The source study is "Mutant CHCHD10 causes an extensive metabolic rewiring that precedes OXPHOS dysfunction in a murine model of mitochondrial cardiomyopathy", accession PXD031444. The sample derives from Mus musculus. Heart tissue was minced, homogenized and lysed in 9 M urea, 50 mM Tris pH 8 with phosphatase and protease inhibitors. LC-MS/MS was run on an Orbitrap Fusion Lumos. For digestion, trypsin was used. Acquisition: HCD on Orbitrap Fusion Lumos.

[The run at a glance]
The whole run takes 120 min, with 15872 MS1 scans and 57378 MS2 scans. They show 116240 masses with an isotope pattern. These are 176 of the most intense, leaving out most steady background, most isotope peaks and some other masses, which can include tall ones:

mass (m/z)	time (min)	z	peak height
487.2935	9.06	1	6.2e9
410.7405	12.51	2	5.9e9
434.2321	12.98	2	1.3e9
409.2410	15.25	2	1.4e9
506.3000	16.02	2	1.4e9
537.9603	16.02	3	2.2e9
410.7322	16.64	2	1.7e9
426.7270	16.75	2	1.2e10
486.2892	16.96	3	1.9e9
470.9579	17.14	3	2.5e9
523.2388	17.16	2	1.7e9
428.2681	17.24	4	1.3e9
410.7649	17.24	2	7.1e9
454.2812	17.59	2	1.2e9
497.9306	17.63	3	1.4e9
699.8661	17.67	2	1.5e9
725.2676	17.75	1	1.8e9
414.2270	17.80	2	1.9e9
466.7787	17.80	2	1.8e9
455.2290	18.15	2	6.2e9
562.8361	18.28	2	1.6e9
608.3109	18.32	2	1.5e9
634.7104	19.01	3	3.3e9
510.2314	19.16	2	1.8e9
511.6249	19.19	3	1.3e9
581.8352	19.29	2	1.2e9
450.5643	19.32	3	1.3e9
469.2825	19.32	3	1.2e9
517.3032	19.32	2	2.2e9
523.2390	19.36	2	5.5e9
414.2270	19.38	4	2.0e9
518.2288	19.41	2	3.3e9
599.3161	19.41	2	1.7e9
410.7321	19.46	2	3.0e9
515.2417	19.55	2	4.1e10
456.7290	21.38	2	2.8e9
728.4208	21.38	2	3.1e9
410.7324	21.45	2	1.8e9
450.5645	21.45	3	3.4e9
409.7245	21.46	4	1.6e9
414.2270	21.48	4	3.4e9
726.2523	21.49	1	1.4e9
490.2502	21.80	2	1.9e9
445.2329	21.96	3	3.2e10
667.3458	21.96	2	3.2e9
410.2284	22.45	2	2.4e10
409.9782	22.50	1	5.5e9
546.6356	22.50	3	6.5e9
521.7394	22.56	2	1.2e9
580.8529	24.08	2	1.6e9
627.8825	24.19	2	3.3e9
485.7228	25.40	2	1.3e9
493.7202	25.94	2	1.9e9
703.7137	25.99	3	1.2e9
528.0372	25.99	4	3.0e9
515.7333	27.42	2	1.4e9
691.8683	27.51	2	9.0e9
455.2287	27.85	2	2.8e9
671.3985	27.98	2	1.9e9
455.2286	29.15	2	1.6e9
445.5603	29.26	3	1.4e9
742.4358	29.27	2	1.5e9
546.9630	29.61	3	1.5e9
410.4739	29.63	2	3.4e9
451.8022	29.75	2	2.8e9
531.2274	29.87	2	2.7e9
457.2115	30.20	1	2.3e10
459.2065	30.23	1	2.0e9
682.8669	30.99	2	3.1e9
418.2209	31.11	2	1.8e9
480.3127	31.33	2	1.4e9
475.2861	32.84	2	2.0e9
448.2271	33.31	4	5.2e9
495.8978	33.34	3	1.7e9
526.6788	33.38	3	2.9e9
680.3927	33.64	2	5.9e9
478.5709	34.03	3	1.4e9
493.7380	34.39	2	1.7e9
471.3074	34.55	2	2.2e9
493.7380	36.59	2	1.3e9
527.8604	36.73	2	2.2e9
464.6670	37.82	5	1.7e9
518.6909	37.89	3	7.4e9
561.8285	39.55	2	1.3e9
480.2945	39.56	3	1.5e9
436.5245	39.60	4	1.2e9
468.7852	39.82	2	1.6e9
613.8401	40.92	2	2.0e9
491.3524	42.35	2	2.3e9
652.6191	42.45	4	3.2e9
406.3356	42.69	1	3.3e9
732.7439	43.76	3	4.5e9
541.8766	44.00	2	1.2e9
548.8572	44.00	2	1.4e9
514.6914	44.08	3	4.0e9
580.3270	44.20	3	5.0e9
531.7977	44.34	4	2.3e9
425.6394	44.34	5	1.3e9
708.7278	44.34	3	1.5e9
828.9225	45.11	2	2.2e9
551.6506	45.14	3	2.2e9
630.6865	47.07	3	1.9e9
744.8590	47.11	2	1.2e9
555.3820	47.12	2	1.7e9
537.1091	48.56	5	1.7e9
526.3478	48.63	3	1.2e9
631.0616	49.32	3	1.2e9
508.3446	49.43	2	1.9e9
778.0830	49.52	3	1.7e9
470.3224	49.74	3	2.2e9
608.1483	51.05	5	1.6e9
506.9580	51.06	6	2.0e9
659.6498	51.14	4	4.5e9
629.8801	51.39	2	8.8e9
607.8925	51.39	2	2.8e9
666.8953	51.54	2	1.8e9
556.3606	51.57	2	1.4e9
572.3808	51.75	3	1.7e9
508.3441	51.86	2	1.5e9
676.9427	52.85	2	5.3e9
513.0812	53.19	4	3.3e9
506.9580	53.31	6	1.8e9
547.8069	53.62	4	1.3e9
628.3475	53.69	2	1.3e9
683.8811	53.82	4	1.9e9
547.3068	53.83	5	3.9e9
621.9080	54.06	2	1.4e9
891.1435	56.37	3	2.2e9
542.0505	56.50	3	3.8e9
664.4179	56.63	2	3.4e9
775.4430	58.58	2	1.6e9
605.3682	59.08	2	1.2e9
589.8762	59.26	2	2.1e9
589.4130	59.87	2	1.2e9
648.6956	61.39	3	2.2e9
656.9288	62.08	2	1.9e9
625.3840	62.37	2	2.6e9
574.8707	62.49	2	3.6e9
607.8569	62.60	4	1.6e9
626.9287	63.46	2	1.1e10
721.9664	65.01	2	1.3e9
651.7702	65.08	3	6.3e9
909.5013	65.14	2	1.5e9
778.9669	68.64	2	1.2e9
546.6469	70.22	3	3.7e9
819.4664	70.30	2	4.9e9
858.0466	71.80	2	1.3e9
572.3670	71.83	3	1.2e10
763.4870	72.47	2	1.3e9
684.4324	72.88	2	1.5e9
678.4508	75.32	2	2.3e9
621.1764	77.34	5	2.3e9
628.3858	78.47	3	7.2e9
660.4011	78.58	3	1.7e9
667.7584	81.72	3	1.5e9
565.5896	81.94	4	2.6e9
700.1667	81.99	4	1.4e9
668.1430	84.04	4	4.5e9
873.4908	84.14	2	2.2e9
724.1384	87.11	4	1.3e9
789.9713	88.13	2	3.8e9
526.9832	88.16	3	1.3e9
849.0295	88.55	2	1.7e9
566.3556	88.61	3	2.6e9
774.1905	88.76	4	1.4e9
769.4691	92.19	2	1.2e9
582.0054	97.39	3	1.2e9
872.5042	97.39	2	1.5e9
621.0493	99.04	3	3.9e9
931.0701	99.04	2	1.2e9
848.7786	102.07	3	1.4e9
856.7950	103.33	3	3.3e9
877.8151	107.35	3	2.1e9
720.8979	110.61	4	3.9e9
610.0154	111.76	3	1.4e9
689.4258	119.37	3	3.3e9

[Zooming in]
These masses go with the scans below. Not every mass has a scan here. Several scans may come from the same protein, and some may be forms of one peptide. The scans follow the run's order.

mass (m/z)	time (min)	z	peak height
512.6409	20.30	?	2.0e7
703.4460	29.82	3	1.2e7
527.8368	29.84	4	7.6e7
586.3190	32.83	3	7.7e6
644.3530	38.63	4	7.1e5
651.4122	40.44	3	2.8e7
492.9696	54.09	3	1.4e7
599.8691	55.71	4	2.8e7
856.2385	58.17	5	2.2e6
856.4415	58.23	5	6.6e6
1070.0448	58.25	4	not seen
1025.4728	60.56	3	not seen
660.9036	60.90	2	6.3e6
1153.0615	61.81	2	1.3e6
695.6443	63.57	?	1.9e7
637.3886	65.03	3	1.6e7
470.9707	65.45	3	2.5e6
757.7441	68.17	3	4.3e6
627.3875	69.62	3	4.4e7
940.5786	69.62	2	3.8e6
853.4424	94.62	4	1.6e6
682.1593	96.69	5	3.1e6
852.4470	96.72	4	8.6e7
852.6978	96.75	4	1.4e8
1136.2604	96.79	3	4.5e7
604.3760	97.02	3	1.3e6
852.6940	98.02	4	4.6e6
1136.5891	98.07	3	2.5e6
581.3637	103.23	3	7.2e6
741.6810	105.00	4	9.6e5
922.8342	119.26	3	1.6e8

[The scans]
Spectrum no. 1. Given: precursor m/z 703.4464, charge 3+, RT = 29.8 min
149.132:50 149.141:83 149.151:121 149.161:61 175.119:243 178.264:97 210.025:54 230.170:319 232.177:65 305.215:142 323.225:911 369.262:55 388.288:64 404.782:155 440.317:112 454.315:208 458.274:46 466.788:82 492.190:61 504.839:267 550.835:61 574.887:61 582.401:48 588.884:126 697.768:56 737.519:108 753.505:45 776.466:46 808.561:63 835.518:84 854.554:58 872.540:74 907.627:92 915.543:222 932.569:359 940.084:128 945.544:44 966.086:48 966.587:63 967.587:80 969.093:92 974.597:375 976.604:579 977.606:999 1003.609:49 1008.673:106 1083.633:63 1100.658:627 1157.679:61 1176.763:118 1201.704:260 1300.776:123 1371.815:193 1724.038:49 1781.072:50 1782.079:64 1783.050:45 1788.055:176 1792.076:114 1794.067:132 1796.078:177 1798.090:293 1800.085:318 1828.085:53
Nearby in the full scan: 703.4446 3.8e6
Labelled peaks: 175.119 [y1 +R], 835.518 [y4 +PMK[TMTpro]], 932.569 [y5 +P], 466.788 [y5^2+], 1003.609 [y6 +A], 1100.658 [y7 +P], 550.835 [y7^2+], 1201.704 [y8 +T], 1300.776 [y9 +V], 1371.815 [y10 +A], 737.519 [b1 +[TMTpro]-K[TMTpro]], 369.262 [b1^2+], 808.561 [b2 +A], 404.782 [b2^2+], 907.627 [b3 +V], 454.315 [b3^2+], 1008.673 [b4 +T], 504.839 [b4^2+], 1176.763 [b6 +PA], 588.884 [b6^2+], 915.543 [y5-NH3], 458.274 [y5-NH3^2+], 1083.633 [y7-NH3], 697.768 [parent-NH3^3+], 305.215 [cleaved tag]
Peptide call: [TMTpro]-K[TMTpro]AVTPAPPMK[TMTpro]R
Match probability: 99%
Protein: NADH dehydrogenase [ubiquinone] 1 alpha subcomplex subunit 7 (Ndufa7, Q9Z1P6)

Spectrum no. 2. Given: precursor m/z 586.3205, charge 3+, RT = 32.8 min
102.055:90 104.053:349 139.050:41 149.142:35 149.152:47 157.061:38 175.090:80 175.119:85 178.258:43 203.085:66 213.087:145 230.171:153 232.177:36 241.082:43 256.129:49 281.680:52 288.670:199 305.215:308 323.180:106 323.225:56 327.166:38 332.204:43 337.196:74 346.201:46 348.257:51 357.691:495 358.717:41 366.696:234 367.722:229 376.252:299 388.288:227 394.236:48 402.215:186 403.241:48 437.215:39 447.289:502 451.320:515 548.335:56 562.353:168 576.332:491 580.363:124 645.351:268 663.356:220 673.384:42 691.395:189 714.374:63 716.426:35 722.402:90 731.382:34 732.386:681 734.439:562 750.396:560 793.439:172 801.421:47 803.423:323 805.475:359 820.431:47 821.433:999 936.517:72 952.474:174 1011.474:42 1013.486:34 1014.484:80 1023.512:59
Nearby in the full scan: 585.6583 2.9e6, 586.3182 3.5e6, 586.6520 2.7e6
Labelled peaks: 451.320 [y1 +K[TMTpro]], 580.363 [y2 +E], 332.204 [y3^2+ +T[Dehydrated]], 734.439 [y4 +A], 367.722 [y4^2+], 805.475 [y5 +A], 403.241 [y5^2+], 936.517 [y6 +M], 376.252 [b1 +[TMTpro]-A], 447.289 [b2 +A], 576.332 [b3 +E], 750.396 [b5 +SS], 821.433 [b6 +A], 952.474 [b7 +M], 1023.512 [b8 +A], 562.353 [y2-H2O], 281.680 [y2-H2O^2+], 716.426 [y4-H2O], 358.717 [y4-H2O^2+], 394.236 [y5-H2O^2+], 645.351 [b4-H2O], 732.386 [b5-H2O], 803.423 [b6-H2O], 348.257 [a1], 548.335 [a3], 722.402 [a5], 793.439 [a6], 175.090 [AM-CO internal], 203.085 [AM internal], 213.087 [T[Dehydrated]E internal], 102.055 [Imm-E], 104.053 [Imm-M], 305.215 [cleaved tag]
Peptide call: [TMTpro]-AAESSAMAAT[Dehydrated]EK[TMTpro]
Match probability: 85%
Other candidates: [TMTpro]-AAESSAMAATE[Dehydrated]K[TMTpro] [5%]
Protein: NADH dehydrogenase [ubiquinone] 1 alpha subcomplex subunit 7 (Ndufa7, Q9Z1P6)

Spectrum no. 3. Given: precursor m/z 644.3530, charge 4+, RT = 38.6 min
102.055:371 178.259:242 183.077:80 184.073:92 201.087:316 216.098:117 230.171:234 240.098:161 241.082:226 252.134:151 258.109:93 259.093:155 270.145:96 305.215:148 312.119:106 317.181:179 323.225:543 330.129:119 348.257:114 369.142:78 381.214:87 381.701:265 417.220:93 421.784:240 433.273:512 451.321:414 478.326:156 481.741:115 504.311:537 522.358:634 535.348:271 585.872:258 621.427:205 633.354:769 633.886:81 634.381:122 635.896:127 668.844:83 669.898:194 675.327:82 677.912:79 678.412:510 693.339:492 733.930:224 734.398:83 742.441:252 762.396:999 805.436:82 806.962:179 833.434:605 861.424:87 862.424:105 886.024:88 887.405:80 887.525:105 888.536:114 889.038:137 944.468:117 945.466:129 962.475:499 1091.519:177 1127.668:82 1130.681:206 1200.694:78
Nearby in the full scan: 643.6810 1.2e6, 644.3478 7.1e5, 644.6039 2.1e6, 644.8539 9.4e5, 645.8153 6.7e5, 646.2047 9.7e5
Labelled peaks: 433.273 [b1 +[TMTpro]-Q], 504.311 [b2 +A], 633.354 [b3 +E], 762.396 [b4 +E], 833.434 [b5 +A], 962.475 [b6 +E], 1091.519 [b7 +E], 944.468 [b6-H2O], 734.398 [a4], 805.436 [a5], 312.119 [AEE-H2O internal], 330.129 [AEE internal], 102.055 [Imm-E], 305.215 [cleaved tag], 945.466 [b6-H2O 13C]
Peptide call: [TMTpro]-QAEEAEEQSNVNLAK[TMTpro]FR as its M+3 isotope
Match probability: 85%
Other candidates: other [15%]
Protein: Myosin-4 (Myh4, Q5SX39) (or a close relative)

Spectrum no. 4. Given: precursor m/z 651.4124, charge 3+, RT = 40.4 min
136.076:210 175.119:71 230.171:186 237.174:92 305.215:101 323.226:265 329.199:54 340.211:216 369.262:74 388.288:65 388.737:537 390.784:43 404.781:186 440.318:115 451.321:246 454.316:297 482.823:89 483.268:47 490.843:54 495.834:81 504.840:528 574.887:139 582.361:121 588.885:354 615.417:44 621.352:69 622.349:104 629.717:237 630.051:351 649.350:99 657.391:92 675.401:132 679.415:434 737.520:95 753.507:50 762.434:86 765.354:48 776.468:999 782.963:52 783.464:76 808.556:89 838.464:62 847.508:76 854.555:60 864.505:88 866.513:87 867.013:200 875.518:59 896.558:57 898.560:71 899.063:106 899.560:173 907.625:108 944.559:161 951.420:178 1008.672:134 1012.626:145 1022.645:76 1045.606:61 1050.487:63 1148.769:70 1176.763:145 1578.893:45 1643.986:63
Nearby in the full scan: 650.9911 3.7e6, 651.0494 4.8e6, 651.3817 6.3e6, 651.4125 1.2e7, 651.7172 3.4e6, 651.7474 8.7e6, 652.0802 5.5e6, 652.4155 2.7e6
Compared with scan 1, this peptide measures about 156.10 Da lighter. Shared peaks include that scan's b2, b2^2+, b3, b3^2+, b4, b4^2+, b6 and b6^2+. Moved by the same mass, divided by the ion's charge: scan 1's y4 to 679.415 (y3 here), y5 to 776.468 (y4 here), y5^2+ to 388.737 (y4^2+ here), y6 to 847.508 (y5 here), y7 to 944.559 (y6 here).
Labelled peaks: 451.321 [y1 +K[TMTpro]], 582.361 [y2 +M], 679.415 [y3 +P], 340.211 [y3^2+], 776.468 [y4 +P], 388.737 [y4^2+], 847.508 [y5 +A], 944.559 [y6 +P], 1045.606 [y7 +T], 737.520 [b1 +[TMTpro]-K[TMTpro]], 369.262 [b1^2+], 808.556 [b2 +A], 404.781 [b2^2+], 907.625 [b3 +V], 454.316 [b3^2+], 1008.672 [b4 +T], 504.840 [b4^2+], 1176.763 [b6 +PA], 588.885 [b6^2+], 495.834 [b4-H2O^2+], 1148.769 [a6], 305.215 [cleaved tag]
Peptide call: [TMTpro]-K[TMTpro]AVTPAPPMK[TMTpro]
Match probability: 99%
Protein: NADH dehydrogenase [ubiquinone] 1 alpha subcomplex subunit 7 (Ndufa7, Q9Z1P6)

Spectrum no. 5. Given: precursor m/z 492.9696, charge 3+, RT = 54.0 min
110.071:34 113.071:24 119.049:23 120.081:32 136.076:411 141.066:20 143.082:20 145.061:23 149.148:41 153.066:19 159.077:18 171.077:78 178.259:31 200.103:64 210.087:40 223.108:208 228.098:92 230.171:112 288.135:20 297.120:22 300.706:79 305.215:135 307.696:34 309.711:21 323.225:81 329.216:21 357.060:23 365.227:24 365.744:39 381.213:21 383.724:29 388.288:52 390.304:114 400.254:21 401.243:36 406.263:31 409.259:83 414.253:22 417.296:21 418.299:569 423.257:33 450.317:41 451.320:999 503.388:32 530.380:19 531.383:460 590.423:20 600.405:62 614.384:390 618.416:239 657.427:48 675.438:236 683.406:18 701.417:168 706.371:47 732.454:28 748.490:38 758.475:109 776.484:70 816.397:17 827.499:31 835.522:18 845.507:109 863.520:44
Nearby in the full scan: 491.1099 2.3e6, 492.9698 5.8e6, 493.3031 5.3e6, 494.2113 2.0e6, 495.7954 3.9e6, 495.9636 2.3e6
Labelled peaks: 451.320 [y1 +K[TMTpro]], 614.384 [y2 +Y], 307.696 [y2^2+], 701.417 [y3 +S], 418.299 [b1 +[TMTpro]-L], 531.383 [b2 +L], 776.484 [b5 +TGS], 863.520 [b6 +S], 683.406 [y3-H2O], 758.475 [b5-H2O], 845.507 [b6-H2O], 390.304 [a1], 503.388 [a2], 748.490 [a5], 835.522 [a6], 141.066 [TG-H2O internal], 145.061 [GS internal], 159.077 [TG internal], 136.076 [Imm-Y], 305.215 [cleaved tag]
Peptide call: [TMTpro]-LLTGSSYK[TMTpro]
Match probability: 98%
Protein: CB1 cannabinoid receptor-interacting protein 1 (Cnrip1, Q5M8N0)

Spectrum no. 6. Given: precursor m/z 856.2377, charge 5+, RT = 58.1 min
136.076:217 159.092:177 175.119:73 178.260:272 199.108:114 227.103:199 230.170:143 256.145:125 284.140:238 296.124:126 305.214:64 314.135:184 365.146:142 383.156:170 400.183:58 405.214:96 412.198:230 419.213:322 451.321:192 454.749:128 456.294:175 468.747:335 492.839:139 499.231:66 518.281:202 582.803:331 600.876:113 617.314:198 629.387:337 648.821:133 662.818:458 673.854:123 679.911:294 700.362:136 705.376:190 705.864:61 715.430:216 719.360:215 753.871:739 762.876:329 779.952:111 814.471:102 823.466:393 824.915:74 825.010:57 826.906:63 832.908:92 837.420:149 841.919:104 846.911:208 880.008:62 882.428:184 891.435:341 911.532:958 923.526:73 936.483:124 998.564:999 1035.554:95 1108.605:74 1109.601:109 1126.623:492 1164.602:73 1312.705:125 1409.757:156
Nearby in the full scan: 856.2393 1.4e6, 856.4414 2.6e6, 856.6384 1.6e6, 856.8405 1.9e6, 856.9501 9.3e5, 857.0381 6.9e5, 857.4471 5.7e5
Labelled peaks: 451.321 [y1 +K[TMTpro]], 492.839 [y3^2+ +TK[TMTpro]], 600.876 [y5^2+ +SE], 629.387 [y6^2+ +G], 679.911 [y7^2+ +T], 715.430 [y8^2+ +A], 779.952 [y9^2+ +E], 823.466 [y10^2+ +S], 880.008 [y11^2+ +I], 923.526 [y12^2+ +S], 700.362 [b3 +[TMTpro]-EHE], 837.420 [b4 +H], 419.213 [b4^2+], 936.483 [b5 +V], 468.747 [b5^2+], 1035.554 [b6 +V], 518.281 [b6^2+], 1164.602 [b7 +E], 582.803 [b7^2+], 662.818 [b8^2+ +C[Carbamidomethyl]], 719.360 [b9^2+ +I], 762.876 [b10^2+ +S], 891.435 [b12^2+ +WA], 753.871 [b10-H2O^2+], 846.911 [b11-H2O^2+], 882.428 [b12-H2O^2+], 199.108 [PE-CO internal], 227.103 [PE internal], 296.124 [PES-H2O internal], 314.135 [PES internal], 136.076 [Imm-Y], 159.092 [Imm-W], 305.214 [cleaved tag]
Peptide call: [TMTpro]-EHEHVVEC[Carbamidomethyl]ISWAPESSYSSISEATGSETK[TMTpro]K[TMTpro]
Match probability: 99%
Protein: Platelet-activating factor acetylhydrolase IB subunit beta (Pafah1b1, P63005)

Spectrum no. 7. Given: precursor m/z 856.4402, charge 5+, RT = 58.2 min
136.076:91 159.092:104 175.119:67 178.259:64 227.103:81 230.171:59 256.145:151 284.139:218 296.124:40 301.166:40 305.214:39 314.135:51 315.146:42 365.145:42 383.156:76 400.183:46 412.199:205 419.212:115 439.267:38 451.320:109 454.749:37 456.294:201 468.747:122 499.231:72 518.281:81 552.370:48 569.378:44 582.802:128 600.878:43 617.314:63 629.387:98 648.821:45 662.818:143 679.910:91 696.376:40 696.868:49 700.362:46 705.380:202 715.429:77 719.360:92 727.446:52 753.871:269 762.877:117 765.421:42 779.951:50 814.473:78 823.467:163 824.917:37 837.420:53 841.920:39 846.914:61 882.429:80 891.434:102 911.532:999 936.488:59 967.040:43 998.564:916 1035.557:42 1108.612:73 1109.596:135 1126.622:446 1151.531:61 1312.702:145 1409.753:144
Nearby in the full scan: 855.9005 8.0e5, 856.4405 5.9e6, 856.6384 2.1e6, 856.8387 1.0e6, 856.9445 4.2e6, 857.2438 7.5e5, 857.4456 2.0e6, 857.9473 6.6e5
Labelled peaks: 451.320 [y1 +K[TMTpro]], 600.878 [y5^2+], 629.387 [y6^2+ +G], 679.910 [y7^2+ +T], 715.429 [y8^2+ +A], 779.951 [y9^2+ +E], 823.467 [y10^2+ +S], 967.040 [y13^2+ +SSI], 700.362 [b3 +[TMTpro]-EHE], 837.420 [b4 +H], 419.212 [b4^2+], 936.488 [b5 +V], 468.747 [b5^2+], 1035.557 [b6 +V], 518.281 [b6^2+], 582.802 [b7^2+ +E], 662.818 [b8^2+ +C[Carbamidomethyl]], 719.360 [b9^2+ +I], 762.877 [b10^2+ +S], 891.434 [b12^2+ +WA], 753.871 [b10-H2O^2+], 846.914 [b11-H2O^2+], 882.429 [b12-H2O^2+], 296.124 [PES-H2O internal], 314.135 [PES internal], 136.076 [Imm-Y], 159.092 [Imm-W], 305.214 [cleaved tag]
Peptide call: [TMTpro]-EHEHVVEC[Carbamidomethyl]ISWAPESSYSSISEATGSETK[TMTpro]K[TMTpro] as its M+1 isotope
Match probability: 99%
Protein: Platelet-activating factor acetylhydrolase IB subunit beta (Pafah1b1, P63005)

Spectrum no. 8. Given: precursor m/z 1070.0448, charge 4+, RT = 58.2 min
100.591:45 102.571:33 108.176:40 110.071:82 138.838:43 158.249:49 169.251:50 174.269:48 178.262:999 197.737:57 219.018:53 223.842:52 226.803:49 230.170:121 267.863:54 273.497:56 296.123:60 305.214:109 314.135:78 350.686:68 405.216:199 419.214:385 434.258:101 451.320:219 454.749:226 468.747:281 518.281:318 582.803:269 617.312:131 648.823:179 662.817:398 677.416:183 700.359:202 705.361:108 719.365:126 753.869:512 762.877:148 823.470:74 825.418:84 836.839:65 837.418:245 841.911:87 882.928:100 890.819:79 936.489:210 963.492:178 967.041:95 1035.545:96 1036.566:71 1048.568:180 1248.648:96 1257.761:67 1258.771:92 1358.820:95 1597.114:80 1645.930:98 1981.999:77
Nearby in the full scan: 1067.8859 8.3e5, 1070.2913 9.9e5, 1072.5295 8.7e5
Same neutral mass as scan 6, in a different charge state and at about the same time. Recurring here: that scan's b6, b6^2+, b7^2+, b8^2+, b9^2+, b10^2+, y1 and y10^2+.
Labelled peaks: 451.320 [y1 +K[TMTpro]], 1257.761 [y6], 1358.820 [y7 +T], 1645.930 [y10 +SEA], 823.470 [y10^2+], 967.041 [y13^2+ +SSI], 1048.568 [y14^2+ +Y], 1248.648 [y18^2+], 434.258 [b1 +[TMTpro]-E], 700.359 [b3 +HE], 350.686 [b3^2+], 837.418 [b4 +H], 419.214 [b4^2+], 936.489 [b5 +V], 468.747 [b5^2+], 1035.545 [b6 +V], 518.281 [b6^2+], 582.803 [b7^2+ +E], 662.817 [b8^2+ +C[Carbamidomethyl]], 719.365 [b9^2+ +I], 762.877 [b10^2+ +S], 753.869 [b10-H2O^2+], 296.123 [PES-H2O internal], 314.135 [PES internal], 110.071 [Imm-H], 305.214 [cleaved tag], 1258.771 [y6 13C]
Peptide call: [TMTpro]-EHEHVVEC[Carbamidomethyl]ISWAPESSYSSISEATGSETK[TMTpro]K[TMTpro]
Match probability: 99%
Protein: Platelet-activating factor acetylhydrolase IB subunit beta (Pafah1b1, P63005)

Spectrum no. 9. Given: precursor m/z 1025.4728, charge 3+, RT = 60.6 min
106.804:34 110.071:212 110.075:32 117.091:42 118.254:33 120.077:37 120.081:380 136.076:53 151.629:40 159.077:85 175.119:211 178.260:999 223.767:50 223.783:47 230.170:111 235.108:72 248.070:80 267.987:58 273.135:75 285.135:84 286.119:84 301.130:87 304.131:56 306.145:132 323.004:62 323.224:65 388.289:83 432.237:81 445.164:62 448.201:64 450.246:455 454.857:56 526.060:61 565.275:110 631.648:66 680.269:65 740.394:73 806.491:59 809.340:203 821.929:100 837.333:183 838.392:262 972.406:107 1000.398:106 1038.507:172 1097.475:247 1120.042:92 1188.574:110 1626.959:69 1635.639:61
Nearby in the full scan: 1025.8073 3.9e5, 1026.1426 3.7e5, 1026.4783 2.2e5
Labelled peaks: 175.119 [y1 +R], 450.246 [y3 +QF], 565.275 [y4 +D], 838.392 [y6 +C[Carbamidomethyl]I], 1097.475 [y9 +GSD], 821.929 [y11^2+ +IK[TMTpro]], 159.077 [b2 +SA], 306.145 [b3 +F], 837.333 [b7], 1000.398 [b8 +Y], 432.237 [y3-H2O], 809.340 [a7], 972.406 [a8], 235.108 [FS internal], 248.070 [SC[Carbamidomethyl] internal], 273.135 [HY-CO internal], 285.135 [FH internal], 301.130 [HY internal], 445.164 [C[Carbamidomethyl]FH internal], 448.201 [FHY internal], 110.071 [Imm-H], 120.081 [Imm-F], 136.076 [Imm-Y]
Peptide call: SAFSC[Carbamidomethyl]FHYSTEDIK[TMTpro]GSDC[Carbamidomethyl]IDQFR
Match probability: 90%
Protein: Mitochondrial intermembrane space import and assembly protein 40 (Chchd4, Q8VEA4)

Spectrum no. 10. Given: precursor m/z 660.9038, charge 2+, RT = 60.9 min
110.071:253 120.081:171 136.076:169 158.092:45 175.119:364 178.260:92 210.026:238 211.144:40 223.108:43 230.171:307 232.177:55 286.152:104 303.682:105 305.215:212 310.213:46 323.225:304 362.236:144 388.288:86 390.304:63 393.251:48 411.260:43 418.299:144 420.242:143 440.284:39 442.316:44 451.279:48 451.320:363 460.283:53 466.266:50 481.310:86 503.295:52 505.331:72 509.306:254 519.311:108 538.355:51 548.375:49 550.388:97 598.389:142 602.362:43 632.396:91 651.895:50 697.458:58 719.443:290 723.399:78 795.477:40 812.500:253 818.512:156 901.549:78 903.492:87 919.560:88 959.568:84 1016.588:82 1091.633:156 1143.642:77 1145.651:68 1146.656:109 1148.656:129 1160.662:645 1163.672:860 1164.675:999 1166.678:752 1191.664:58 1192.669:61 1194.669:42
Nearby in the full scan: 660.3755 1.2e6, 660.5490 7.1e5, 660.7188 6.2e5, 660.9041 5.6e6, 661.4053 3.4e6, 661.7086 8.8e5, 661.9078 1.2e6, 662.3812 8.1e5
Labelled peaks: 175.119 [y1 +R], 503.295 [y4 +TVQ], 602.362 [y5 +V], 812.500 [y7 +PL], 959.568 [y8 +F], 362.236 [b1 +[TMTpro]-G], 509.306 [b2 +F], 719.443 [b4 +PL], 818.512 [b5 +V], 919.560 [b6 +T], 158.092 [y1-NH3], 286.152 [y2-NH3], 795.477 [y7-NH3], 901.549 [b6-H2O], 481.310 [a2], 651.895 [parent-H2O^2+], 310.213 [PLV internal], 411.260 [PLVT internal], 120.081 [Imm-F], 305.215 [cleaved tag]
Peptide call: [TMTpro]-GFPLVTVQR
Match probability: 99%
Protein: Leucyl-cystinyl aminopeptidase (Lnpep, Q8C129)

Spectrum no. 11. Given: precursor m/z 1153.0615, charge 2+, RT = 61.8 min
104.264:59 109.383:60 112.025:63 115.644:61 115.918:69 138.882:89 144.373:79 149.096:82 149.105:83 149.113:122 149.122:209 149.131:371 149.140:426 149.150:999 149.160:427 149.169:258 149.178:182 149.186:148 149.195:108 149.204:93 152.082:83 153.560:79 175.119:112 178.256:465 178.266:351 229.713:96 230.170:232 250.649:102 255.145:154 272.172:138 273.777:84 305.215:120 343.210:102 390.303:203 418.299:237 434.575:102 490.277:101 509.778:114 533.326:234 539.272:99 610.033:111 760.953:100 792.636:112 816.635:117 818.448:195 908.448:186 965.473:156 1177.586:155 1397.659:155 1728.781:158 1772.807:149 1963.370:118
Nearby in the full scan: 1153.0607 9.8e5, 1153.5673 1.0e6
Labelled peaks: 175.119 [y1 +R], 272.172 [y2 +P], 343.210 [y3 +A], 490.277 [y4 +F], 818.448 [y7 +NTI], 1177.586 [y10 +TEE], 1397.659 [y12 +GY], 1772.807 [y15 +C[Carbamidomethyl]SQ], 418.299 [b1 +[TMTpro]-L], 533.326 [b2 +D], 908.448 [b5 +C[Carbamidomethyl]SQ], 965.473 [b6 +G], 255.145 [y2-NH3], 390.303 [a1], 305.215 [cleaved tag]
Peptide call: [TMTpro]-LDC[Carbamidomethyl]SQGYTEENTIFAPR
Match probability: 99%
Protein: Protein PBDC1 (Pbdc1, Q9D0B6)

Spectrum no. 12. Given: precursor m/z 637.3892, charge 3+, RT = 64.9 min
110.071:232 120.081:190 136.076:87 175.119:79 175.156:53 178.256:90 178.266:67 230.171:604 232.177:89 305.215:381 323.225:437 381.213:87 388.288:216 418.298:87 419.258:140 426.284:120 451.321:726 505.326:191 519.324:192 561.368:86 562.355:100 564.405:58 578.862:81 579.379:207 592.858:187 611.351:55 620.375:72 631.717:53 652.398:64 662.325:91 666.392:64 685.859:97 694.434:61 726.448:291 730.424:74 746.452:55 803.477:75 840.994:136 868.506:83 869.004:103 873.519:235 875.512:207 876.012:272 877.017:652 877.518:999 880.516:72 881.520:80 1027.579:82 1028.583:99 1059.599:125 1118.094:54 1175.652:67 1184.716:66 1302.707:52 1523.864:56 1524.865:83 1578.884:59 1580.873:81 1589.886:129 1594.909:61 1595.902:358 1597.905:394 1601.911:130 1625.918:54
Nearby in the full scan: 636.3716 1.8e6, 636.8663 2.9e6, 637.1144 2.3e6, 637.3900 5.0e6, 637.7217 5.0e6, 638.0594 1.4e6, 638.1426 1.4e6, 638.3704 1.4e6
Labelled peaks: 451.321 [y1 +K[TMTpro]], 579.379 [y2 +Q], 726.448 [y3 +F], 873.519 [y4 +F], 1059.599 [y5 +W], 746.452 [y6^2+ +K[TMTpro]], 419.258 [b1 +[TMTpro]-N], 426.284 [b2^2+ +K[TMTpro]], 519.324 [b3^2+ +W], 1184.716 [b4 +F], 592.858 [b4^2+], 666.392 [b5^2+ +F], 730.424 [b6^2+ +Q], 561.368 [y2-H2O], 562.355 [y2-NH3], 631.717 [parent-NH3^3+], 120.081 [Imm-F], 305.215 [cleaved tag]
Peptide call: [TMTpro]-NK[TMTpro]WFFQK[TMTpro]
Match probability: 99%
Protein: Large ribosomal subunit protein eL27 (Rpl27, P61358)

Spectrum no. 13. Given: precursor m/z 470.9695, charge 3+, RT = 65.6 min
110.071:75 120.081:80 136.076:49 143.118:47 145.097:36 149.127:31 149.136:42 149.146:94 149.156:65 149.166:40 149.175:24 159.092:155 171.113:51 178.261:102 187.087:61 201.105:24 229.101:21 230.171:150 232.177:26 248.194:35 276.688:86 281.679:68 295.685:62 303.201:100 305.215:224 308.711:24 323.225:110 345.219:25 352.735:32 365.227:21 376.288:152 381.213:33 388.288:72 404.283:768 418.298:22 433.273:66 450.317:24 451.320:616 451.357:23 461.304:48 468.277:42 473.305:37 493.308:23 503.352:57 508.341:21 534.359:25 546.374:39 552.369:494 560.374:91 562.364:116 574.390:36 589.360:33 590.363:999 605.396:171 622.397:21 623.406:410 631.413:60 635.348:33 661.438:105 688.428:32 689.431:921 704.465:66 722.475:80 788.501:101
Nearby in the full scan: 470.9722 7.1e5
Labelled peaks: 451.320 [y1 +K[TMTpro]], 552.369 [y2 +T], 276.688 [y2^2+], 623.406 [y3 +A], 722.475 [y4 +V], 404.283 [b1 +[TMTpro]-V], 590.363 [b2 +W], 689.431 [b3 +V], 788.501 [b4 +V], 534.359 [y2-H2O], 605.396 [y3-H2O], 303.201 [y3-H2O^2+], 704.465 [y4-H2O], 352.735 [y4-H2O^2+], 376.288 [a1], 562.364 [a2], 661.438 [a3], 143.118 [VA-CO internal], 171.113 [VA internal], 159.092 [Imm-W], 305.215 [cleaved tag]
Peptide call: [TMTpro]-VWVVATK[TMTpro]
Match probability: 99%
Protein: Platelet-activating factor acetylhydrolase IB subunit beta (Pafah1b1, P63005)

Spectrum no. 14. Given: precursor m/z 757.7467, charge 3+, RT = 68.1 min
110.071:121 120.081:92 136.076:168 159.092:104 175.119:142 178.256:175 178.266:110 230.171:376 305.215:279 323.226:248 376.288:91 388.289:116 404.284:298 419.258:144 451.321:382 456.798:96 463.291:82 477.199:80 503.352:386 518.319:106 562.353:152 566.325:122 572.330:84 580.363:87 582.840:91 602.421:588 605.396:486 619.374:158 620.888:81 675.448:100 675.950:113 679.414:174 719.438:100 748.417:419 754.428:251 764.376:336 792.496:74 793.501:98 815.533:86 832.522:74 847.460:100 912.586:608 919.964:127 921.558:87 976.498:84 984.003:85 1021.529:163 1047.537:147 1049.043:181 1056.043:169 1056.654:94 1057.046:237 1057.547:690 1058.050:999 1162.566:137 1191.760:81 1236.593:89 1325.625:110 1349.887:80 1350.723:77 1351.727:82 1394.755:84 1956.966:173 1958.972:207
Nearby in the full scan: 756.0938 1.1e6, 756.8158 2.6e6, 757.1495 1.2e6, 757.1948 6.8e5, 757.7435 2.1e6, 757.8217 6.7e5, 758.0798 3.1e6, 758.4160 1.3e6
Labelled peaks: 451.321 [y1 +K[TMTpro]], 580.363 [y2 +E], 518.319 [y5^2+ +WLR], 582.840 [y6^2+ +E], 1394.755 [y8 +TE], 754.428 [y9^2+ +L], 419.258 [b1 +[TMTpro]-N], 764.376 [b4 +TED], 1236.593 [b8], 562.353 [y2-H2O], 719.438 [y3-NH3], 832.522 [y4-NH3], 159.092 [Imm-W], 305.215 [cleaved tag]
Peptide call: [TMTpro]-NTEDLTEEWLREK[TMTpro]
Match probability: 99%
Protein: Glia maturation factor beta (Gmfb, Q9CQI3)
Probably mixed in: [TMTpro]-GTVGEPTYDAEFQHFLR (3+), giving 175.119 [y1], 572.330 [y4], 619.374 [b4], 748.417 [b5], 847.460 [y6], 976.498 [y7], 1047.537 [y8], 1162.566 [y9], 1325.625 [y10]

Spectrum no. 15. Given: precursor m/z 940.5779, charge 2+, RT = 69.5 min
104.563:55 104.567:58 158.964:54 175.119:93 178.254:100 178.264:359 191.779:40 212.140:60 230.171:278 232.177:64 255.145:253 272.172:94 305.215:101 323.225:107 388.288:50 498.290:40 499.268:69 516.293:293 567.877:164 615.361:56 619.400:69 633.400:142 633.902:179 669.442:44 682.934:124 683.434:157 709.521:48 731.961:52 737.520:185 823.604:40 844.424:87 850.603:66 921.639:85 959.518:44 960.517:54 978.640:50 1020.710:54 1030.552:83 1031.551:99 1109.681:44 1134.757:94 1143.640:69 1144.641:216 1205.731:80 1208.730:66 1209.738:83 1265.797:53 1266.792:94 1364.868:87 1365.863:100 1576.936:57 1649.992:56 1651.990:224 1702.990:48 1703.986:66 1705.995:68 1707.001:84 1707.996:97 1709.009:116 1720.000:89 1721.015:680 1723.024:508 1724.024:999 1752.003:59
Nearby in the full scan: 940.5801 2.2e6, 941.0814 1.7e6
Labelled peaks: 175.119 [y1 +R], 272.172 [y2 +P], 516.293 [y4 +PF], 615.361 [y5 +V], 959.518 [y8 +VNM], 1030.552 [y9 +A], 1143.640 [y10 +L], 737.520 [b1 +[TMTpro]-K[TMTpro]], 850.603 [b2 +L], 921.639 [b3 +A], 1020.710 [b4 +V], 1134.757 [b5 +N], 567.877 [b5^2+], 1265.797 [b6 +M], 633.400 [b6^2+], 1364.868 [b7 +V], 682.934 [b7^2+], 255.145 [y2-NH3], 499.268 [y4-NH3], 709.521 [a1], 305.215 [cleaved tag], 633.902 [b6^2+ 13C], 683.434 [b7^2+ 13C], 960.517 [y8 13C], 1031.551 [y9 13C], 1365.863 [b7 13C]
Peptide call: [TMTpro]-K[TMTpro]LAVNMVPFPR
Match probability: 99%
Protein: Tubulin beta-4B chain (Tubb4b, P68372) (or a close relative)

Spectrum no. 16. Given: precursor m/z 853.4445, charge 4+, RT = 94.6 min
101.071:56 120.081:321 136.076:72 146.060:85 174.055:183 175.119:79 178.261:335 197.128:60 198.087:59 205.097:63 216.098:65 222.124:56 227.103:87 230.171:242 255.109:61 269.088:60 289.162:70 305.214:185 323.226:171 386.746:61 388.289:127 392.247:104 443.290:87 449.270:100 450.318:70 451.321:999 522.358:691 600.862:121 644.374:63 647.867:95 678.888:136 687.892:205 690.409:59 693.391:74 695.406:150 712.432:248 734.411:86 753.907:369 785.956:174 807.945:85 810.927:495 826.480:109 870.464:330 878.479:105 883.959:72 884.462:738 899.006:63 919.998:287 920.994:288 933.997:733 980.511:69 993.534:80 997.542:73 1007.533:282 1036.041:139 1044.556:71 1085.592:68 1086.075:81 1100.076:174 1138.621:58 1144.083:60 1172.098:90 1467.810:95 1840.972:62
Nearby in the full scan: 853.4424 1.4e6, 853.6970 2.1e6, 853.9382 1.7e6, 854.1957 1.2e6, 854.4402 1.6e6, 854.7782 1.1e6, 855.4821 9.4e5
Labelled peaks: 451.321 [y1 +K[TMTpro]], 522.358 [y2 +A], 712.432 [y3 +W[Trp->Kynurenin]], 826.480 [y4 +N], 997.542 [y6 +GN], 392.247 [b1 +[TMTpro]-S], 449.270 [b2 +G], 693.391 [b4 +PF], 878.479 [b6 +GQ], 1138.621 [b8 +IF], 647.867 [b9^2+ +R], 753.907 [b11^2+ +PD], 810.927 [b12^2+ +N], 884.462 [b13^2+ +F], 933.997 [b14^2+ +V], 1007.533 [b15^2+ +F], 1036.041 [b16^2+ +G], 1100.076 [b17^2+ +Q], 1172.098 [b19^2+ +SG], 695.406 [y3-NH3], 980.511 [y6-NH3], 198.087 [QS-H2O internal], 205.097 [FG internal], 216.098 [QS internal], 101.071 [Imm-Q], 120.081 [Imm-F], 305.214 [cleaved tag]
Peptide call: [TMTpro]-SGPFGQIFRPDNFVFGQSGAGNNW[Trp->Kynurenin]AK[TMTpro]
Match probability: 90%
Protein: Tubulin beta-4B chain (Tubb4b, P68372) (or a close relative)

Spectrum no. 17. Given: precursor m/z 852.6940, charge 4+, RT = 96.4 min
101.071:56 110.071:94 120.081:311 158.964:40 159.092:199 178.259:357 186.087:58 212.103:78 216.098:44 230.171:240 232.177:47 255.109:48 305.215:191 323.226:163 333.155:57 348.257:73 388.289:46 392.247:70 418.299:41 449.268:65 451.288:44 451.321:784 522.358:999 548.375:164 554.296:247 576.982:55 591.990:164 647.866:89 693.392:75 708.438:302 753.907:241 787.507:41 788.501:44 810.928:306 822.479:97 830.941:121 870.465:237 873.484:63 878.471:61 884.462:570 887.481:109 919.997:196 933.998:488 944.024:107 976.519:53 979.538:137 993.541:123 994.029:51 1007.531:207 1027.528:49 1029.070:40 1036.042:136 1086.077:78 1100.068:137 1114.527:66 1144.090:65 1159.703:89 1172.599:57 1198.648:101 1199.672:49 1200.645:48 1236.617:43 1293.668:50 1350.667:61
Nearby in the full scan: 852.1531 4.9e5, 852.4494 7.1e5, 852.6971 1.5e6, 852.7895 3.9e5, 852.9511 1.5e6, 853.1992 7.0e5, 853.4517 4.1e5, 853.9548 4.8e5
Against scan 16, the neutral mass is about 3.00 Da lighter. Shared peaks include that scan's b11^2+, b12^2+, b13^2+, b14^2+, b15^2+, b16^2+, y1 and y2.
Labelled peaks: 451.321 [y1 +K[TMTpro]], 522.358 [y2 +A], 708.438 [y3 +W], 822.479 [y4 +N], 993.541 [y6 +GN], 392.247 [b1 +[TMTpro]-S], 449.268 [b2 +G], 693.392 [b4 +PF], 878.471 [b6 +GQ], 647.866 [b9^2+ +IFR], 753.907 [b11^2+ +PD], 810.928 [b12^2+ +N], 884.462 [b13^2+ +F], 933.998 [b14^2+ +V], 1007.531 [b15^2+ +F], 1036.042 [b16^2+ +G], 1172.599 [b19^2+ +Q[Deamidated]SG], 1236.617 [b21^2+ +AG], 1350.667 [b23^2+ +NN], 976.519 [y6-NH3], 1027.528 [b16-NH3^2+], 186.087 [GQ internal], 216.098 [SGA internal], 333.155 [FGQ internal], 101.071 [Imm-Q], 120.081 [Imm-F], 159.092 [Imm-W], 305.215 [cleaved tag]
Peptide call: [TMTpro]-SGPFGQIFRPDNFVFGQ[Deamidated]SGAGNNWAK[TMTpro]
Match probability: 50%
Other candidates: [TMTpro]-SGPFGQIFRPDNFVFGQSGAGNNWAK[TMTpro] as its M+1 isotope [25%]; other [25%]
Protein: Tubulin beta-4B chain (Tubb4b, P68372) (or a close relative), if the peptide is right

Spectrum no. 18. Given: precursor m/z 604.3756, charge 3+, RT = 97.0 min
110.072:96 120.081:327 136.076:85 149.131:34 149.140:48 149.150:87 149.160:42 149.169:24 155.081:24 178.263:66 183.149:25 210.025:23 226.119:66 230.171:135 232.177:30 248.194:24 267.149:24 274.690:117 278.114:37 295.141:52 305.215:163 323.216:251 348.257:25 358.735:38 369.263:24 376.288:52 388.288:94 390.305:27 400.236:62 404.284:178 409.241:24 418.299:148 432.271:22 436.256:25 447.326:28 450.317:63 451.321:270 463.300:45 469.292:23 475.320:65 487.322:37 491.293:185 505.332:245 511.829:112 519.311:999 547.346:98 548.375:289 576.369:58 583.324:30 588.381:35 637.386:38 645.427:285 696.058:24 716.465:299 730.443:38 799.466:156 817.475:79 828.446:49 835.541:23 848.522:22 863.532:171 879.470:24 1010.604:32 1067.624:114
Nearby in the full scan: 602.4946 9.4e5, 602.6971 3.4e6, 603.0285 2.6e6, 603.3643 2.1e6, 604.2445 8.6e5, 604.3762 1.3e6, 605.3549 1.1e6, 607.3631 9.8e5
Labelled peaks: 451.321 [y1 +K[TMTpro]], 548.375 [y2 +P], 274.690 [y2^2+], 645.427 [y3 +P], 323.216 [y3^2+], 418.299 [b1 +[TMTpro]-I], 475.320 [b2 +G], 716.465 [b4 +QL], 863.532 [b5 +F], 1010.604 [b6 +F], 1067.624 [b7 +G], 390.305 [a1], 447.326 [a2], 835.541 [a5], 120.081 [Imm-F], 305.215 [cleaved tag]
Peptide call: [TMTpro]-IGQLFFGVPPK[TMTpro]
Match probability: 99%
Protein: Golgi to ER traffic protein 4 homolog (Get4, Q9D1H7)

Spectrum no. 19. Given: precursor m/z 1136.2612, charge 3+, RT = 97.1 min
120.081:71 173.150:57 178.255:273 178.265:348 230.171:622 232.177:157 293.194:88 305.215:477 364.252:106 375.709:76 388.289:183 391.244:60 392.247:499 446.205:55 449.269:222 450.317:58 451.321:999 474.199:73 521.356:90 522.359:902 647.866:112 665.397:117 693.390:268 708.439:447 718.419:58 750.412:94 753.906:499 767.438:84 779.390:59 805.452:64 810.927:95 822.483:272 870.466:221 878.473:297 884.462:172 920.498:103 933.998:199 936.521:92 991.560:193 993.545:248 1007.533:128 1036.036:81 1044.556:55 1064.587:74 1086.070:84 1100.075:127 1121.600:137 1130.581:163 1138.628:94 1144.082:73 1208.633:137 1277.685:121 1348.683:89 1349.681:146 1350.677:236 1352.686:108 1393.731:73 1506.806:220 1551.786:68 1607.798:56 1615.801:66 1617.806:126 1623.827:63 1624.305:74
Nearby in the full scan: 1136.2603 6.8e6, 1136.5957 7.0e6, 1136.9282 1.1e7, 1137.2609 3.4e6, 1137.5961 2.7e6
Against scan 16, this peptide measures about 3.99 Da lighter. The peaks in common include that scan's b12^2+, b13^2+, b14^2+, b15^2+, b16^2+, b17^2+, y1 and y2. Shifted by that mass: scan 16's y3 to 708.439, y4 to 822.483, y6 to 993.545.
Labelled peaks: 451.321 [y1 +K[TMTpro]], 522.359 [y2 +A], 708.439 [y3 +W], 822.483 [y4 +N], 936.521 [y5 +N], 993.545 [y6 +G], 1064.587 [y7 +A], 1121.600 [y8 +G], 1208.633 [y9 +S], 1393.731 [y11 +GQ], 392.247 [b1 +[TMTpro]-S], 449.269 [b2 +G], 693.390 [b4 +PF], 750.412 [b5 +G], 878.473 [b6 +Q], 991.560 [b7 +I], 1138.628 [b8 +F], 647.866 [b9^2+ +R], 1506.806 [b11 +PD], 753.906 [b11^2+], 810.927 [b12^2+ +N], 884.462 [b13^2+ +F], 933.998 [b14^2+ +V], 1007.533 [b15^2+ +F], 1036.036 [b16^2+ +G], 1100.075 [b17^2+ +Q], 805.452 [y4-NH3], 1348.683 [y22-H2O^2+], 1277.685 [b9-NH3], 364.252 [a1], 665.397 [a4], 1130.581 [parent-NH3^3+], 474.199 [PDNF internal], 120.081 [Imm-F], 305.215 [cleaved tag]
Peptide call: [TMTpro]-SGPFGQIFRPDNFVFGQSGAGNNWAK[TMTpro]
Match probability: 99%
Protein: Tubulin beta-4B chain (Tubb4b, P68372) (or a close relative)

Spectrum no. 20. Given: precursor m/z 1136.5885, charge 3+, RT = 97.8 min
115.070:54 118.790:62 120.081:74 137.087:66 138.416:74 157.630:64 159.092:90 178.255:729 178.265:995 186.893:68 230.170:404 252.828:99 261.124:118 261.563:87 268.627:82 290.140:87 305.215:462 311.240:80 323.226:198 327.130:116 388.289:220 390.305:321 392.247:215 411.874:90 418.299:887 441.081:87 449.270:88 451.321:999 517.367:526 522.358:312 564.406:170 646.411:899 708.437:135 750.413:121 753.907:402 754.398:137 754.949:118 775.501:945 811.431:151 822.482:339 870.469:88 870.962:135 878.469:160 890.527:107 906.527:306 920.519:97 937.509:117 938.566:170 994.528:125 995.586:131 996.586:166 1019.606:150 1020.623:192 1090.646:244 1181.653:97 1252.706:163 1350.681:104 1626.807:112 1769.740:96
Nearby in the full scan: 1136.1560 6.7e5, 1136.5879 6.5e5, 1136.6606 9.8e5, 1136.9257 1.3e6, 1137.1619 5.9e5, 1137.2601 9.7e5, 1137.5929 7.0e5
Compared with scan 19, the neutral mass is about 0.98 Da heavier. Shared peaks include that scan's b2, b5, b6, b11^2+, y1, y2, y3 and y4. Moved by the same mass: that scan's y5 to 937.509, y6 to 994.528.
Labelled peaks: 451.321 [y1 +K[TMTpro]], 522.358 [y2 +A], 708.437 [y3 +W], 822.482 [y4 +N], 937.509 [y5 +N[Deamidated]], 994.528 [y6 +G], 392.247 [b1 +[TMTpro]-S], 449.270 [b2 +G], 750.413 [b5 +PFG], 878.469 [b6 +Q], 753.907 [b11^2+], 327.130 [PDN internal], 120.081 [Imm-F], 159.092 [Imm-W], 305.215 [cleaved tag]
Peptide call: [TMTpro]-SGPFGQIFRPDNFVFGQSGAGN[Deamidated]NWAK[TMTpro]
Match probability: 85%
Other candidates: other [15%]
Protein: Tubulin beta-4B chain (Tubb4b, P68372) (or a close relative)

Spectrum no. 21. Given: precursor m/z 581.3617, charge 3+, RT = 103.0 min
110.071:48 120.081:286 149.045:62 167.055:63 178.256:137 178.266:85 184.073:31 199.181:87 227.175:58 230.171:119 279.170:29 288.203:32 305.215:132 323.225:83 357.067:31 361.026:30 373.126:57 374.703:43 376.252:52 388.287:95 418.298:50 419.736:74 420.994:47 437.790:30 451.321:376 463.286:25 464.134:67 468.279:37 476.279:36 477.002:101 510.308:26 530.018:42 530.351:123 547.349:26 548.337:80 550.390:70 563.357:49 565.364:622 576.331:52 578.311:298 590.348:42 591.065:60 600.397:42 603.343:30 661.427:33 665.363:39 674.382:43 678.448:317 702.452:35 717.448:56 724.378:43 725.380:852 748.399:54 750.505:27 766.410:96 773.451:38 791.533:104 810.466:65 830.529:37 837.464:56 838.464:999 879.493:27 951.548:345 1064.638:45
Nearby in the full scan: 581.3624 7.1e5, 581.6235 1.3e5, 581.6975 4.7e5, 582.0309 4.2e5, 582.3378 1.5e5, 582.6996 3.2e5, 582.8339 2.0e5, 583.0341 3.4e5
Labelled peaks: 451.321 [y1 +K[TMTpro]], 565.364 [y2 +N], 678.448 [y3 +L], 791.533 [y4 +L], 376.252 [b1 +[TMTpro]-A], 463.286 [b2 +S], 578.311 [b3 +D], 725.380 [b4 +F], 838.464 [b5 +L], 951.548 [b6 +L], 1064.638 [b7 +L], 547.349 [y2-H2O], 548.337 [y2-NH3], 661.427 [y3-NH3], 810.466 [a5], 199.181 [LL-CO internal], 227.175 [LL internal], 120.081 [Imm-F], 305.215 [cleaved tag]
Peptide call: [TMTpro]-ASDFLLLLNK[TMTpro]
Match probability: 99%
Protein: Protein XRP2 (Rp2, Q9EPK2)

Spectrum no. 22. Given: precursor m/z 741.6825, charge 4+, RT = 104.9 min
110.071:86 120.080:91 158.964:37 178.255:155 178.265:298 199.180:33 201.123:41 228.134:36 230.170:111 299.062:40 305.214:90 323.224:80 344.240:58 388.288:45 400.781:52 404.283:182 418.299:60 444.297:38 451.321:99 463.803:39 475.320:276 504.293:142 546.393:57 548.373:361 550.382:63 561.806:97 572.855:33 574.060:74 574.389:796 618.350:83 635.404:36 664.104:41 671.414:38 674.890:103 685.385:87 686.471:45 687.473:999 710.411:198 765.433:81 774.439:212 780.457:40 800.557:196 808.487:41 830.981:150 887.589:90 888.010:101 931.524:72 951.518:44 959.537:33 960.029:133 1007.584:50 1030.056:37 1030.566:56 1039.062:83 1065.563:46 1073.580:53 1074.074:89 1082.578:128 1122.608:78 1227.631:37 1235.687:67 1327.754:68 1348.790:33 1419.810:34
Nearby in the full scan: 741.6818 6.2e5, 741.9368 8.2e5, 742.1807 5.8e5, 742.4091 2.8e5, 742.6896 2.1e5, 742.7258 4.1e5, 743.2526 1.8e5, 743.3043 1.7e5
Labelled peaks: 451.321 [y1 +K[TMTpro]], 548.373 [y2 +P], 1007.584 [y6], 504.293 [y6^2+], 1122.608 [y7 +D], 561.806 [y7^2+], 1235.687 [y8 +I], 618.350 [y8^2+], 674.890 [y9^2+ +L], 1419.810 [y10 +A], 710.411 [y10^2+], 774.439 [y11^2+ +Q], 830.981 [y12^2+ +L], 888.010 [y13^2+ +N], 931.524 [y14^2+ +S], 960.029 [y15^2+ +G], 1039.062 [y17^2+ +GT], 1082.578 [y18^2+ +S], 404.283 [b1 +[TMTpro]-V], 475.320 [b2 +A], 574.389 [b3 +V], 687.473 [b4 +L], 800.557 [b5 +I], 887.589 [b6 +S], 765.433 [y11-H2O^2+], 951.518 [y15-NH3^2+], 1030.056 [y17-H2O^2+], 1073.580 [y18-H2O^2+], 1074.074 [y18-NH3^2+], 546.393 [a3], 201.123 [IS internal], 228.134 [NL internal], 305.214 [cleaved tag], 1030.566 [y17-H2O^2+ 13C]
Peptide call: [TMTpro]-VAVLISGTGSNLQALIDSTRDPK[TMTpro]
Match probability: 99%
Protein: Trifunctional purine biosynthetic protein adenosine-3 (Gart, Q64737)

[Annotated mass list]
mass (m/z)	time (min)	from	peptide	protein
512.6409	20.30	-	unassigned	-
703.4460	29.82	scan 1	[TMTpro]-K[TMTpro]AVTPAPPMK[TMTpro]R	Ndufa7
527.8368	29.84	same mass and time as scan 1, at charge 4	[TMTpro]-K[TMTpro]AVTPAPPMK[TMTpro]R	Ndufa7
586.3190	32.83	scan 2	[TMTpro]-AAESSAMAAT[Dehydrated]EK[TMTpro] (site uncertain)	Ndufa7
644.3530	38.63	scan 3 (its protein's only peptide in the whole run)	[TMTpro]-QAEEAEEQSNVNLAK[TMTpro]FR as its M+3 isotope	Myh4 (or a close relative) (rests on one peptide)
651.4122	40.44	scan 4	[TMTpro]-K[TMTpro]AVTPAPPMK[TMTpro]	Ndufa7
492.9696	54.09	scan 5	[TMTpro]-LLTGSSYK[TMTpro]	Cnrip1
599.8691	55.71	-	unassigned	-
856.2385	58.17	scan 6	[TMTpro]-EHEHVVEC[Carbamidomethyl]ISWAPESSYSSISEATGSETK[TMTpro]K[TMTpro]	Pafah1b1
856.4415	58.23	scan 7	[TMTpro]-EHEHVVEC[Carbamidomethyl]ISWAPESSYSSISEATGSETK[TMTpro]K[TMTpro] as its M+1 isotope	Pafah1b1
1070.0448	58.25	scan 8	[TMTpro]-EHEHVVEC[Carbamidomethyl]ISWAPESSYSSISEATGSETK[TMTpro]K[TMTpro]	Pafah1b1
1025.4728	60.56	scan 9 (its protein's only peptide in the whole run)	SAFSC[Carbamidomethyl]FHYSTEDIK[TMTpro]GSDC[Carbamidomethyl]IDQFR	Chchd4 (rests on one peptide)
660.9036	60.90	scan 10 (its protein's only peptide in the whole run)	[TMTpro]-GFPLVTVQR	Lnpep (rests on one peptide)
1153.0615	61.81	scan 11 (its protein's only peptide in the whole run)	[TMTpro]-LDC[Carbamidomethyl]SQGYTEENTIFAPR	Pbdc1 (rests on one peptide)
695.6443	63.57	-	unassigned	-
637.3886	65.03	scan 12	[TMTpro]-NK[TMTpro]WFFQK[TMTpro]	Rpl27
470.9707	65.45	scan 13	[TMTpro]-VWVVATK[TMTpro]	Pafah1b1
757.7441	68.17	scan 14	[TMTpro]-NTEDLTEEWLREK[TMTpro]	Gmfb
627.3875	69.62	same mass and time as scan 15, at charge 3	[TMTpro]-K[TMTpro]LAVNMVPFPR	Tubb4b (or a close relative)
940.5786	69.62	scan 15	[TMTpro]-K[TMTpro]LAVNMVPFPR	Tubb4b (or a close relative)
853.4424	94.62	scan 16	[TMTpro]-SGPFGQIFRPDNFVFGQSGAGNNW[Trp->Kynurenin]AK[TMTpro]	Tubb4b (or a close relative)
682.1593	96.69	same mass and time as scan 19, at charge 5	[TMTpro]-SGPFGQIFRPDNFVFGQSGAGNNWAK[TMTpro]	Tubb4b (or a close relative)
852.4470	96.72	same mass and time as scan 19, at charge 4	[TMTpro]-SGPFGQIFRPDNFVFGQSGAGNNWAK[TMTpro]	Tubb4b (or a close relative)
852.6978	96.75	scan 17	[TMTpro]-SGPFGQIFRPDNFVFGQ[Deamidated]SGAGNNWAK[TMTpro] (uncertain)	Tubb4b (or a close relative), if the peptide is right
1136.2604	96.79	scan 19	[TMTpro]-SGPFGQIFRPDNFVFGQSGAGNNWAK[TMTpro]	Tubb4b (or a close relative)
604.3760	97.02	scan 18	[TMTpro]-IGQLFFGVPPK[TMTpro]	Get4
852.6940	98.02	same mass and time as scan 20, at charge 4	[TMTpro]-SGPFGQIFRPDNFVFGQSGAGN[Deamidated]NWAK[TMTpro]	Tubb4b (or a close relative)
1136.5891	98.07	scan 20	[TMTpro]-SGPFGQIFRPDNFVFGQSGAGN[Deamidated]NWAK[TMTpro]	Tubb4b (or a close relative)
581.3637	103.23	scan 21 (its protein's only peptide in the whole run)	[TMTpro]-ASDFLLLLNK[TMTpro]	Rp2 (rests on one peptide)
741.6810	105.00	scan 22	[TMTpro]-VAVLISGTGSNLQALIDSTRDPK[TMTpro]	Gart
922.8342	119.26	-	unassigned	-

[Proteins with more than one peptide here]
- Scans 1, 2 and 4: 3 peptides of NADH dehydrogenase [ubiquinone] 1 alpha subcomplex subunit 7 (Ndufa7, Q9Z1P6). These scans cover residues 81-103 of its 113 residues.
- Scans 6, 7, 8 and 13: 2 peptides of Platelet-activating factor acetylhydrolase IB subunit beta (Pafah1b1, P63005). These scans cover residues 260-266 and 274-303 of its 410 residues.
- Scans 15, 16, 19 and 20: 2 peptides of Tubulin beta-4B chain (Tubb4b, P68372). These scans cover residues 78-103 and 252-262 of its 445 residues. Each could also come from a close relative. Scan 17 may belong here too.